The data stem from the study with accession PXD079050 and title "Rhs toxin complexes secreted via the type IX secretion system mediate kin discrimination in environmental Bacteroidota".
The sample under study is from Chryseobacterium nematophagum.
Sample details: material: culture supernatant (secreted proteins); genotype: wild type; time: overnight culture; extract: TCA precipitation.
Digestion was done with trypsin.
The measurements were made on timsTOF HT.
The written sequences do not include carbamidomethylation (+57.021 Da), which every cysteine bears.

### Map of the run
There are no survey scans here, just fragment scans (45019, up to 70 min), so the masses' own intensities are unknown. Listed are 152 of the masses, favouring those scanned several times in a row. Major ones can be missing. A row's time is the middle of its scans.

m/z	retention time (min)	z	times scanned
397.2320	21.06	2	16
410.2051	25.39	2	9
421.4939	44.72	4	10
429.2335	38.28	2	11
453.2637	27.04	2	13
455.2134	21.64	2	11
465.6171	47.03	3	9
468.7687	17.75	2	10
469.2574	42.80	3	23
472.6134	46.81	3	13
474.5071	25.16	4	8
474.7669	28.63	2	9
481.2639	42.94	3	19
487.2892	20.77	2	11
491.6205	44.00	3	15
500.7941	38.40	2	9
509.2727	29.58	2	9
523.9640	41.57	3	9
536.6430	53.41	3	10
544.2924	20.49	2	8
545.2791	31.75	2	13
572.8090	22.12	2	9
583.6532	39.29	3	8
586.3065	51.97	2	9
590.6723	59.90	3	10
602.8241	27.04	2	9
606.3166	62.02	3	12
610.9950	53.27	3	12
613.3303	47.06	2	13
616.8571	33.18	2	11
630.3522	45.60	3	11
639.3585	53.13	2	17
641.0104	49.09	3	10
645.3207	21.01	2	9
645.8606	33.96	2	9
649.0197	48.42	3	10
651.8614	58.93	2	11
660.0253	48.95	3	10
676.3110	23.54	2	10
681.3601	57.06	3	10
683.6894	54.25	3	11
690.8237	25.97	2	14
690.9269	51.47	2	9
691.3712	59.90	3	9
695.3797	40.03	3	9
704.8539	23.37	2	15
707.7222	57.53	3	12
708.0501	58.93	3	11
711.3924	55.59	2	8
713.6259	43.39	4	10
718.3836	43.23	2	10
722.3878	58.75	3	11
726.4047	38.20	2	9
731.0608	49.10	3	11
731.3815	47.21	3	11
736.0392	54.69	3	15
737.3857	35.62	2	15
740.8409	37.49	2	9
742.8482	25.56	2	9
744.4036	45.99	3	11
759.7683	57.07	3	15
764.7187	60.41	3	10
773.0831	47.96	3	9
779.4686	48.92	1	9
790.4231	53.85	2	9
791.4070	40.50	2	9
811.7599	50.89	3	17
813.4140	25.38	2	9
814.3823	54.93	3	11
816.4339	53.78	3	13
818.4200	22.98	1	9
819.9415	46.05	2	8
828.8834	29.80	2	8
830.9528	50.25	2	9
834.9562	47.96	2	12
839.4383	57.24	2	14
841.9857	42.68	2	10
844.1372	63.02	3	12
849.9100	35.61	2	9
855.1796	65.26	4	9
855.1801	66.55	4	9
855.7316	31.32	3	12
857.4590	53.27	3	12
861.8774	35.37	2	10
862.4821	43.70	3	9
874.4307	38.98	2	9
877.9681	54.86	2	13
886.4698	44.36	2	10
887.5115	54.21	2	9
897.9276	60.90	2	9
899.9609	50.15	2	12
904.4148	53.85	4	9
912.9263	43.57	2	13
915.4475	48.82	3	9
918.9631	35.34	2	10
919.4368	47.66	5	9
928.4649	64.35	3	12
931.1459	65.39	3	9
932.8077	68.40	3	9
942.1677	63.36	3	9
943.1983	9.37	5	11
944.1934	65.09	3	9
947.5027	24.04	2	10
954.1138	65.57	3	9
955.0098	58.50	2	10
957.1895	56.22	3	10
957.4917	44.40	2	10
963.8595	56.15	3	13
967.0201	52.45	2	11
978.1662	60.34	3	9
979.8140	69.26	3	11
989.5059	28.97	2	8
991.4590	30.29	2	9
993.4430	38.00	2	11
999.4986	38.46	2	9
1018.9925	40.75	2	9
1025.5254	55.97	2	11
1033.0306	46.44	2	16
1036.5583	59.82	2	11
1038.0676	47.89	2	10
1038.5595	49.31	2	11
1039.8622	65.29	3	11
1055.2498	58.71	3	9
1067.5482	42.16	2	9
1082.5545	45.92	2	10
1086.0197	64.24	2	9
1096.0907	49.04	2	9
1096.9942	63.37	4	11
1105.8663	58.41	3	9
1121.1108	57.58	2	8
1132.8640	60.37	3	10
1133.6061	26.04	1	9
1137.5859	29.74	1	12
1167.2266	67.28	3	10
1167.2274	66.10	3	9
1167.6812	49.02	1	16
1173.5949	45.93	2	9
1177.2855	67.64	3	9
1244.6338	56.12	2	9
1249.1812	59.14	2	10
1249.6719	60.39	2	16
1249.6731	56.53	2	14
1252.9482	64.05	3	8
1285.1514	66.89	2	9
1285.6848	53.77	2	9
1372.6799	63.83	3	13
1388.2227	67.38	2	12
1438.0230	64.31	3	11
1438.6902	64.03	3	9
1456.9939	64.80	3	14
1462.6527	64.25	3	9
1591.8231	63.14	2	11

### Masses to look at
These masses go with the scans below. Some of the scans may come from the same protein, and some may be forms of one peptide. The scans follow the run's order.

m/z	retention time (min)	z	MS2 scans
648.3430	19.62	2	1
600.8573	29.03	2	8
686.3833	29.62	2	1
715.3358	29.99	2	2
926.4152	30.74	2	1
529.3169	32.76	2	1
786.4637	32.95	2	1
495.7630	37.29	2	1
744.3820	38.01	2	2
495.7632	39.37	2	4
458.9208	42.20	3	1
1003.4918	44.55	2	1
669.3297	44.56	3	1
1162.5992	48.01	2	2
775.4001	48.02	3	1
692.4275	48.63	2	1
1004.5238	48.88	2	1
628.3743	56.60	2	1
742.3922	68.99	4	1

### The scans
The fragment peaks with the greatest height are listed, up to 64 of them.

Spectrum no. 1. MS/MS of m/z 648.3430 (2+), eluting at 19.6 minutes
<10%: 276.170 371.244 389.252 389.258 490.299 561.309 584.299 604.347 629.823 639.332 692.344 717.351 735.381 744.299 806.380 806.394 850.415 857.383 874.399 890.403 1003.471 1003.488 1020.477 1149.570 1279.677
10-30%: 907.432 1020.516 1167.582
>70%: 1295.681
Ranking: {"KFLGDMNTNKK": 0.99}
Source protein: Peptidase M61 (D1632_12180, A0A3M7LA91)
Peak identities: 389.25 [y3]; 490.30 [y4]; 604.35 [y5]; 735.38 [y6]; 850.42 [y7]; 1020.52 [y9]; 1167.58 [y10]; 584.30 [y10(2+)]; 276.17 [b2]; 389.26 [b3]; 561.31 [b5]; 692.34 [b6]; 806.38 [b7]; 907.43 [b8]; 1149.57 [b10]; 1003.49 [y9-NH3]; 371.24 [b3-H2O]; 890.40 [b8-NH3]; 1003.47 [b9-H2O]; 639.33 [p-H2O(2+)]; 1295.68 [p]

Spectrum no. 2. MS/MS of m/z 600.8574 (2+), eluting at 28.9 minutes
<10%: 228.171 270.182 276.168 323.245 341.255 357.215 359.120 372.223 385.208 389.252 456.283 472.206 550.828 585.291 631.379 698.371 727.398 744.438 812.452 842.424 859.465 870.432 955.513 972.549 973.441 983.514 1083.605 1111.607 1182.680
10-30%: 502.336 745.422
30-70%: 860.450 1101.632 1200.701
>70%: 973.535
Ranking: {"VKIDNQIITR as its M+1 isotope": 0.90}
Source protein: T9SS C-terminal target domain-containing protein (D1632_04965, A0A3M7LFJ5)
Peak identities: 276.17 [y2]; 389.25 [y3]; 502.34 [y4]; 744.44 [y6]; 859.47 [y7]; 972.55 [y8]; 550.83 [y9(2+)]; 228.17 [b2]; 341.26 [b3]; 456.28 [b4]; 372.22 [y3-NH3]; 323.25 [b3-H2O]

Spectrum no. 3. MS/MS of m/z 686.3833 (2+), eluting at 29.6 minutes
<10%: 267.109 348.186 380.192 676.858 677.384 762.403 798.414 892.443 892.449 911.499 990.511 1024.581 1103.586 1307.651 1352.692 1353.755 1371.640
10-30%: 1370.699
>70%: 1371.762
Ranking: {"SGERPVTAILGGSK": 0.60, "none of these": 0.40}
Source protein: Phosphoglycerate kinase (pgk, A0A3M7LE31), if the peptide is right
Peak identities: 348.19 [y4]; 798.41 [b8]; 911.50 [b9]; 1024.58 [b10]; 677.38 [p-H2O(2+)]; 1371.76 [p]

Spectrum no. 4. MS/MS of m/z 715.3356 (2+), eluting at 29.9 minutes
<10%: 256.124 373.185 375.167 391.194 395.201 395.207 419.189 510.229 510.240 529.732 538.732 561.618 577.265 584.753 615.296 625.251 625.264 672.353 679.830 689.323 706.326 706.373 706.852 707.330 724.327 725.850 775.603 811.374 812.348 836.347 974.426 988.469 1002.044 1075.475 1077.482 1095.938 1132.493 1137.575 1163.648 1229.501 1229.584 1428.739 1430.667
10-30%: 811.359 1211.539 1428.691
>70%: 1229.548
Ranking: {"TVPGTYSVDDYGR": 0.99}
Source protein: Peptidase M61 (D1632_12180, A0A3M7LA91)
Peak identities: 395.20 [y3]; 510.23 [y4]; 625.26 [y5]; 724.33 [y6]; 811.36 [y7]; 974.43 [y8]; 1075.48 [y9]; 1132.49 [y10]; 1229.55 [y11]; 529.73 [y9-NH3(2+)]; 1211.54 [y11-H2O]; 706.33 [p-H2O(2+)]

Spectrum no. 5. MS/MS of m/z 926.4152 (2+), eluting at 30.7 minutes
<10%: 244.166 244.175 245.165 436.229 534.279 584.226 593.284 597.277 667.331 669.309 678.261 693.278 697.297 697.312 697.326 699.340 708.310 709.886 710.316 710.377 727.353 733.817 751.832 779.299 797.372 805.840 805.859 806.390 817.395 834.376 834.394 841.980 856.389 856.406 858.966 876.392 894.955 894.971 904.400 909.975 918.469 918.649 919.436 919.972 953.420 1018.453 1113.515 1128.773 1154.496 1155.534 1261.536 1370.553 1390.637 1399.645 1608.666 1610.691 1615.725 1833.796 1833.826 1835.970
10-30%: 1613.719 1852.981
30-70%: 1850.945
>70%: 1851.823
Ranking: {"THSEEIHYFDYADPK": 0.90}
Source protein: Peptidase M61 (D1632_12180, A0A3M7LA91)
Peak identities: 244.17 [y2]; 593.28 [y5]; 708.31 [y6]; 1018.45 [y8]; 1613.72 [y13]; 584.23 [b5]; 697.31 [b6]; 834.38 [b7]; 1608.67 [b13]; 1851.82 [p]

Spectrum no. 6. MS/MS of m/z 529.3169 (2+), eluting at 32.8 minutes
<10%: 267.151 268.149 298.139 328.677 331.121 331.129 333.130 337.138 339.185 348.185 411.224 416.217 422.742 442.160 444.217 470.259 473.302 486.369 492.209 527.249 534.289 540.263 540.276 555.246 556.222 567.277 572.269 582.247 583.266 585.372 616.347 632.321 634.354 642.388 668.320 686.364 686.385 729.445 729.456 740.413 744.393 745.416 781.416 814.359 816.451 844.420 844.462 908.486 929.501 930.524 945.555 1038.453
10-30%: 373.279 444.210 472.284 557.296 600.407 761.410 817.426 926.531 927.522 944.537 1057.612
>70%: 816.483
Ranking: {"IQSENILLK": 0.99}
Source protein: UDP-N-acetylmuramoyl-tripeptide--D-alanyl-D-alanine ligase (murF, A0A3M7LBW2)
Peak identities: 373.28 [y3]; 486.37 [y4]; 600.41 [y5]; 729.45 [y6]; 816.48 [y7]; 944.54 [y8]; 572.27 [b5]; 926.53 [y8-H2O]; 927.52 [y8-NH3]; 555.25 [b5-NH3]; 668.32 [b6-NH3]; 781.42 [b7-NH3]; 444.21 [internal SENI]; 470.26 [internal ENIL]
Likely interfering peptide: FFQVSVNSK (2+), giving 348.19 [y3]; 534.29 [y5]; 761.41 [y7]; 908.49 [y8]

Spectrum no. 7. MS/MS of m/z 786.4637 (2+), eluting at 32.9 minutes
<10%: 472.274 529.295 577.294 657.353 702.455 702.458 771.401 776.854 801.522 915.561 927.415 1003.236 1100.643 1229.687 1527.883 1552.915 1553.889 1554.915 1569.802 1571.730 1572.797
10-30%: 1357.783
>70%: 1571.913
Ranking: {"TIKEGQNVTLTVLR": 0.99}
Source protein: Peptidase M61 (D1632_12180, A0A3M7LA91)
Peak identities: 702.46 [y6]; 801.52 [y7]; 915.56 [y8]; 1100.64 [y10]; 1229.69 [y11]; 1357.78 [y12]; 472.27 [b4]; 529.30 [b5]; 657.35 [b6]; 771.40 [b7]; 1571.91 [p]

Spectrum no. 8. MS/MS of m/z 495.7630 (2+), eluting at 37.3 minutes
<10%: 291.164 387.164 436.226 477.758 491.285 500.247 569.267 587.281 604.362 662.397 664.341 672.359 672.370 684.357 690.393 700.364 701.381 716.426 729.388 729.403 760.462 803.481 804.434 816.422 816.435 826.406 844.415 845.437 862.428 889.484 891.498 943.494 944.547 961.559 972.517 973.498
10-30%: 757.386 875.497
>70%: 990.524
Ranking: {"ACRQAGLSK": 0.40, "none of these": 0.60}
Source protein: Recombinase family protein (D1631_00460, A0A3M7TN28), if the peptide is right
Peak identities: 587.28 [b5]; 757.39 [b7]; 844.42 [b8]; 569.27 [b5-H2O]; 826.41 [b8-H2O]

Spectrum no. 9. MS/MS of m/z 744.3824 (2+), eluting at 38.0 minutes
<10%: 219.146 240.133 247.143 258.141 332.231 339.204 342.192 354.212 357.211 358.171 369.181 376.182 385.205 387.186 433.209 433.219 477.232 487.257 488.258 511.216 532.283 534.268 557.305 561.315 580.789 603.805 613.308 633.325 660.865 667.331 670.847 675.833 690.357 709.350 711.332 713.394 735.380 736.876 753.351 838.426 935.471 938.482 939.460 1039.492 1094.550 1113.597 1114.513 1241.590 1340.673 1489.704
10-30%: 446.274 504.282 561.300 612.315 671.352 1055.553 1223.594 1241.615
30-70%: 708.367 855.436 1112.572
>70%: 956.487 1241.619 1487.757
Ranking: {"FVEGVTFFDNKGK": 0.99}
Source protein: Peptidase M61 (D1632_12180, A0A3M7LA91)
Peak identities: 332.23 [y3]; 446.27 [y4]; 561.30 [y5]; 708.37 [y6]; 855.44 [y7]; 956.49 [y8]; 1055.55 [y9]; 1112.57 [y10]; 1241.62 [y11]; 1340.67 [y12]; 670.85 [y12(2+)]; 247.14 [b2]; 376.18 [b3]; 433.21 [b4]; 532.28 [b5]; 633.33 [b6]; 690.36 [y6-H2O]; 938.48 [y8-H2O]; 939.46 [y8-NH3]; 1223.59 [y11-H2O]; 358.17 [b3-H2O]; 219.15 [a2]; 504.28 [a5]; 735.38 [p-H2O(2+)]; 1487.76 [p]; 387.19 [internal EGVT]; 511.22 [internal TFFD]; 671.35 [y12(2+) M+1]

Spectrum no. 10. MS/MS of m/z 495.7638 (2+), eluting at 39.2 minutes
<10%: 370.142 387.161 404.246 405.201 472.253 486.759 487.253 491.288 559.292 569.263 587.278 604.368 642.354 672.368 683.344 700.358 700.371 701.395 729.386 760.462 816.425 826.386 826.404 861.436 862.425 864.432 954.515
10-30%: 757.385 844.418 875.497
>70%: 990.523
Ranking: {"ACRQAGLSK": 0.55, "none of these": 0.45}
Source protein: Recombinase family protein (D1631_00460, A0A3M7TN28), if the peptide is right
Peak identities: 404.25 [y4]; 587.28 [b5]; 757.39 [b7]; 844.42 [b8]; 569.26 [b5-H2O]; 826.40 [b8-H2O]; 729.39 [a7]; 486.76 [p-H2O(2+)]; 487.25 [p-NH3(2+)]

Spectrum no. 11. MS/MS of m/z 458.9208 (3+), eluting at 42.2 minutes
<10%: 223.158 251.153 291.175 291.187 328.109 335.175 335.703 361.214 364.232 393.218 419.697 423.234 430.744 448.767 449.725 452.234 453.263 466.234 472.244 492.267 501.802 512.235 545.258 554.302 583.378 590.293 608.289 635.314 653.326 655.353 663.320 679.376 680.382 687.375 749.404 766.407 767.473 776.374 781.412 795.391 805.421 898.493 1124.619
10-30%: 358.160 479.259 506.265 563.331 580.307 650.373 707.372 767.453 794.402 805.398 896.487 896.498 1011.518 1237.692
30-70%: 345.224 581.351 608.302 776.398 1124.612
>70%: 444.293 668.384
Ranking: {"HILDEVSHVLGR": 0.99}
Source protein: Phosphoglycerate kinase (pgk, A0A3M7LE31)
Peak identities: 345.22 [y3]; 444.29 [y4]; 581.35 [y5]; 291.18 [y5(2+)]; 668.38 [y6]; 767.45 [y7]; 896.50 [y8]; 1011.52 [y9]; 506.27 [y9(2+)]; 1124.61 [y10]; 1237.69 [y11]; 251.15 [b2]; 364.23 [b3]; 479.26 [b4]; 608.30 [b5]; 707.37 [b6]; 794.40 [b7]; 466.23 [b8(2+)]; 650.37 [y6-H2O]; 590.29 [b5-H2O]; 776.40 [b7-H2O]; 223.16 [a2]; 580.31 [a5]; 679.38 [a6]; 766.41 [a7]; 358.16 [internal LDE]; 423.23 [internal VSHV]

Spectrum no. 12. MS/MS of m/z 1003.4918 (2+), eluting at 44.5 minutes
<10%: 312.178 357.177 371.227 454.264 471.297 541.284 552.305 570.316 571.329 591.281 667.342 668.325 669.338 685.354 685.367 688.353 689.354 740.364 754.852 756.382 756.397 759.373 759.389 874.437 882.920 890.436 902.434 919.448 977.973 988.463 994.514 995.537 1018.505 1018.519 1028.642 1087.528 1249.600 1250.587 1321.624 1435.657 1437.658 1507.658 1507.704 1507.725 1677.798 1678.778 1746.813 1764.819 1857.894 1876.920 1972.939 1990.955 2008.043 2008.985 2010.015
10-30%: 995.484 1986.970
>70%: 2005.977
Ranking: {"QLSGLADAYVNDAFGTAHR": 0.99}
Source protein: Phosphoglycerate kinase (pgk, A0A3M7LE31)
Peak identities: 312.18 [y2]; 541.28 [y5]; 688.35 [y6]; 759.39 [y7]; 988.46 [y9]; 1087.53 [y10]; 1250.59 [y11]; 1321.62 [y12]; 1507.70 [y14]; 1677.80 [y16]; 1764.82 [y17]; 882.92 [y17(2+)]; 570.32 [b6]; 685.35 [b7]; 756.38 [b8]; 919.45 [b9]; 1018.52 [b10]; 1746.81 [y17-H2O]; 552.31 [b6-H2O]; 667.34 [b7-H2O]; 668.33 [b7-NH3]; 902.43 [b9-NH3]; 2005.98 [p]; 357.18 [internal GLAD]; 371.23 [internal LSGL]

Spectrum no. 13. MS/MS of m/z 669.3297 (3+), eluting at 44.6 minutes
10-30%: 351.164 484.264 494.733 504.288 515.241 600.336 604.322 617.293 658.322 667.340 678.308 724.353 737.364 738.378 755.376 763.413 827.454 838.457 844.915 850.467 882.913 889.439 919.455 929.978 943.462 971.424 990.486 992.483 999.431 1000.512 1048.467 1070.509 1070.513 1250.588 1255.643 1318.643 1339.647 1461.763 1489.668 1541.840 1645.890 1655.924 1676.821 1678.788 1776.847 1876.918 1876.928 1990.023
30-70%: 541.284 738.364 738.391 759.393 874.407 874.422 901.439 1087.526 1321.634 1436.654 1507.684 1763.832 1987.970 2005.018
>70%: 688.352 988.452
The same neutral mass as scan 12, at another charge and at about the same time. Shared peaks include scan 12's y6, y7, y9, y10, y11, y12, y14 and y17(2+).
Ranking: {"QLSGLADAYVNDAFGTAHR": 0.99}
Source protein: Phosphoglycerate kinase (pgk, A0A3M7LE31)
Peak identities: 484.26 [y4]; 541.28 [y5]; 688.35 [y6]; 759.39 [y7]; 874.42 [y8]; 988.45 [y9]; 494.73 [y9(2+)]; 1087.53 [y10]; 1250.59 [y11]; 1321.63 [y12]; 1436.65 [y13]; 1507.68 [y14]; 882.91 [y17(2+)]; 919.46 [b9]; 1318.64 [b13]; 971.42 [y9-NH3]; 1070.51 [y10-NH3]; 617.29 [y11-NH3(2+)]; 1489.67 [y14-H2O]; 874.41 [y17-NH3(2+)]; 667.34 [b7-H2O]; 738.38 [b8-H2O]; 901.44 [b9-H2O]; 1000.51 [b10-H2O]; 1676.82 [b17-H2O]

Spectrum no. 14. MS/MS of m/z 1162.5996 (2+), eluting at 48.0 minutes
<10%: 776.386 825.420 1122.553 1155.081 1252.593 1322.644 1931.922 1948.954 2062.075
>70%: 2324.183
Ranking: {"VYLPSDTIIAESFNNEVERK": 0.90}
Source protein: Phosphoglycerate kinase (pgk, A0A3M7LE31)
Peak identities: 1122.55 [y9]; 1322.64 [y11]; 825.42 [y14(2+)]; 1948.95 [y17]; 2062.08 [y18]; 776.39 [b7]; 1931.92 [y17-NH3]; 2324.18 [p]

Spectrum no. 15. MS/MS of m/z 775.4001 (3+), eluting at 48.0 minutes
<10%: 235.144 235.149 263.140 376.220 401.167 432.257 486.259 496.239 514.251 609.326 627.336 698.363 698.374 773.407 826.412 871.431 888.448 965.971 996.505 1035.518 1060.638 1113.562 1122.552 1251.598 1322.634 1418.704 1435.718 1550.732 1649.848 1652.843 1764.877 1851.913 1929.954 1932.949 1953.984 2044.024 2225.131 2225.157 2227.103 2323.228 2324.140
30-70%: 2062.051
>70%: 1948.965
The same neutral mass as scan 14, in a different charge state and at about the same time. Shared peaks include that scan's y9, y11, y17 and y18.
Ranking: {"VYLPSDTIIAESFNNEVERK": 0.99}
Source protein: Phosphoglycerate kinase (pgk, A0A3M7LE31)
Peak identities: 432.26 [y3]; 888.45 [y7]; 1035.52 [y8]; 1122.55 [y9]; 1251.60 [y10]; 1322.63 [y11]; 1435.72 [y12]; 1649.85 [y14]; 1764.88 [y15]; 1851.91 [y16]; 1948.97 [y17]; 2062.05 [y18]; 2225.13 [y19]; 263.14 [b2]; 376.22 [b3]; 871.43 [y7-NH3]; 965.97 [y17-H2O(2+)]; 2044.02 [y18-H2O]; 235.14 [a2]; 401.17 [internal PSDT]; 514.25 [internal PSDTI]; 627.34 [internal PSDTII]

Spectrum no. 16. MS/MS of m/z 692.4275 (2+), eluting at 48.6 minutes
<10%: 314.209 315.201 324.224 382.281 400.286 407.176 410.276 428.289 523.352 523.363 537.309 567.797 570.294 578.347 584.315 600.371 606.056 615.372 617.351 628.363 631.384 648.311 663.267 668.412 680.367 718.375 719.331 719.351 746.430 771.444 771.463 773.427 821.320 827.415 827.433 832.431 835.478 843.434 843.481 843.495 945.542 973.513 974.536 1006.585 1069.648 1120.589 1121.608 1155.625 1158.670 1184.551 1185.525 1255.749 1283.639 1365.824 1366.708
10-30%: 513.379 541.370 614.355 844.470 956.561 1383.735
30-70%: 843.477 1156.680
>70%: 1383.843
Ranking: {"KVSIIPLEMVVR": 0.99}
Source protein: Phosphoribosylaminoimidazole-succinocarboxamide synthase (purC, A0A3M7TIC6)
Peak identities: 746.43 [y6]; 843.48 [y7]; 956.56 [y8]; 1069.65 [y9]; 1156.68 [y10]; 1255.75 [y11]; 315.20 [b3]; 428.29 [b4]; 541.37 [b5]; 410.28 [b4-H2O]; 523.36 [b5-H2O]; 513.38 [a5]; 1383.84 [p]; 314.21 [internal SII]; 570.29 [internal PLEMV]

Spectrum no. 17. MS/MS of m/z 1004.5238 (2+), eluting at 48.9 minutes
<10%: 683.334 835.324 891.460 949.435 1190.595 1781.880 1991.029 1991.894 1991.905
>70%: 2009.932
Ranking: {"ILVLDTYNANPSSMAASLK": 0.60, "none of these": 0.40}
Source protein: UDP-N-acetylmuramoyl-tripeptide--D-alanyl-D-alanine ligase (murF, A0A3M7LBW2), if the peptide is right
Peak identities: 891.46 [y9]; 1190.60 [y12]; 1781.88 [y17]

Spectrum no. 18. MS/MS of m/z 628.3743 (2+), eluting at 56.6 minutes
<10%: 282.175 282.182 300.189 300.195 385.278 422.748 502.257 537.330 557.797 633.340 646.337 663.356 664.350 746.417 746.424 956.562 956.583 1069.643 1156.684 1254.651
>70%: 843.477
Relative to scan 16, this peptide measures about 128.11 Da lighter. Shared peaks include that scan's y6, y7, y8, y9 and y10.
Ranking: {"VSIIPLEMVVR": 0.99}
Source protein: Phosphoribosylaminoimidazole-succinocarboxamide synthase (purC, A0A3M7TIC6)
Peak identities: 633.34 [y5]; 746.42 [y6]; 843.48 [y7]; 956.56 [y8]; 1069.64 [y9]; 1156.68 [y10]; 300.20 [b3]; 282.18 [b3-H2O]

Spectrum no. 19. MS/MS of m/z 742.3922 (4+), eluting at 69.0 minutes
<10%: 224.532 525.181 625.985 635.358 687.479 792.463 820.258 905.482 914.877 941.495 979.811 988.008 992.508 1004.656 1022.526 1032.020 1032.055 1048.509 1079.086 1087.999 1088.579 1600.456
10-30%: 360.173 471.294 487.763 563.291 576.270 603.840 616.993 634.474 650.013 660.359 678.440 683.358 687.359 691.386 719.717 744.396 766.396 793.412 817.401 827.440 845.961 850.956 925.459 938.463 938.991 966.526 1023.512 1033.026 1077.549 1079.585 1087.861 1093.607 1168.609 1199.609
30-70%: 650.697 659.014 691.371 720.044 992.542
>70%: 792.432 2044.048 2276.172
Ranking: {"FGENKPFKDDKLVDELVSITGYPQVK": 0.90}
Source protein: Peptidase M61 (D1632_12180, A0A3M7LA91)
Peak identities: 471.29 [y4]; 691.37 [y6]; 792.43 [y7]; 992.54 [y9]; 635.36 [y17(3+)]; 576.27 [b5]; 817.40 [b14(2+)]; 938.46 [b16(2+)]; 625.99 [b16(3+)]; 988.01 [b17(2+)]; 659.01 [b17(3+)]; 2276.17 [b20]; 487.76 [y9-H2O(2+)]; 2044.05 [b18-H2O]; 1022.53 [b18-H2O(2+)]; 1079.09 [b19-H2O(2+)]

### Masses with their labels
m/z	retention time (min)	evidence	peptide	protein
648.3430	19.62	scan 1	KFLGDMNTNKK	Peptidase M61 (A0A3M7LA91)
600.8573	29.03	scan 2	VKIDNQIITR as its M+1 isotope	T9SS C-terminal target domain-containing protein (A0A3M7LFJ5)
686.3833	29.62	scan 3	SGERPVTAILGGSK (uncertain)	pgk, if the peptide is right
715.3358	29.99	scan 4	TVPGTYSVDDYGR	Peptidase M61 (A0A3M7LA91)
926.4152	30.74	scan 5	THSEEIHYFDYADPK	Peptidase M61 (A0A3M7LA91)
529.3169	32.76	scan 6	IQSENILLK	murF
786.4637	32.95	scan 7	TIKEGQNVTLTVLR	Peptidase M61 (A0A3M7LA91)
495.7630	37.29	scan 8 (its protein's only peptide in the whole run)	ACRQAGLSK (only a guess)	Recombinase family protein (A0A3M7TN28), if the peptide is right (rests on one peptide)
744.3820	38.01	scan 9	FVEGVTFFDNKGK	Peptidase M61 (A0A3M7LA91)
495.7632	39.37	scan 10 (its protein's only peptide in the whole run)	ACRQAGLSK (uncertain)	Recombinase family protein (A0A3M7TN28), if the peptide is right (rests on one peptide)
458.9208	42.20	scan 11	HILDEVSHVLGR	pgk
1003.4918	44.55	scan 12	QLSGLADAYVNDAFGTAHR	pgk
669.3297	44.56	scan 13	QLSGLADAYVNDAFGTAHR	pgk
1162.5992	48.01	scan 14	VYLPSDTIIAESFNNEVERK	pgk
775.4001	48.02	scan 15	VYLPSDTIIAESFNNEVERK	pgk
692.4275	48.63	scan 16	KVSIIPLEMVVR	purC
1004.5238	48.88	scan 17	ILVLDTYNANPSSMAASLK (uncertain)	murF, if the peptide is right
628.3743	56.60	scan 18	VSIIPLEMVVR	purC
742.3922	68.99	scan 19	FGENKPFKDDKLVDELVSITGYPQVK	Peptidase M61 (A0A3M7LA91)

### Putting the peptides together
- Scans 1, 4, 5, 7, 9 and 19: 6 peptides of Peptidase M61 (D1632_12180, A0A3M7LA91). These scans cover residues 56-81, 244-254, 315-329, 435-460 and 558-571 of its 618 residues.
- Scans 11, 12, 13, 14 and 15: 3 peptides of Phosphoglycerate kinase (pgk, A0A3M7LE31). These scans cover residues 74-85, 132-150 and 261-280 of its 396 residues. Scan 3 may belong here too.
- Scans 16 and 18: 2 peptides of Phosphoribosylaminoimidazole-succinocarboxamide synthase (purC, A0A3M7TIC6). These scans cover residues 83-94 of its 239 residues.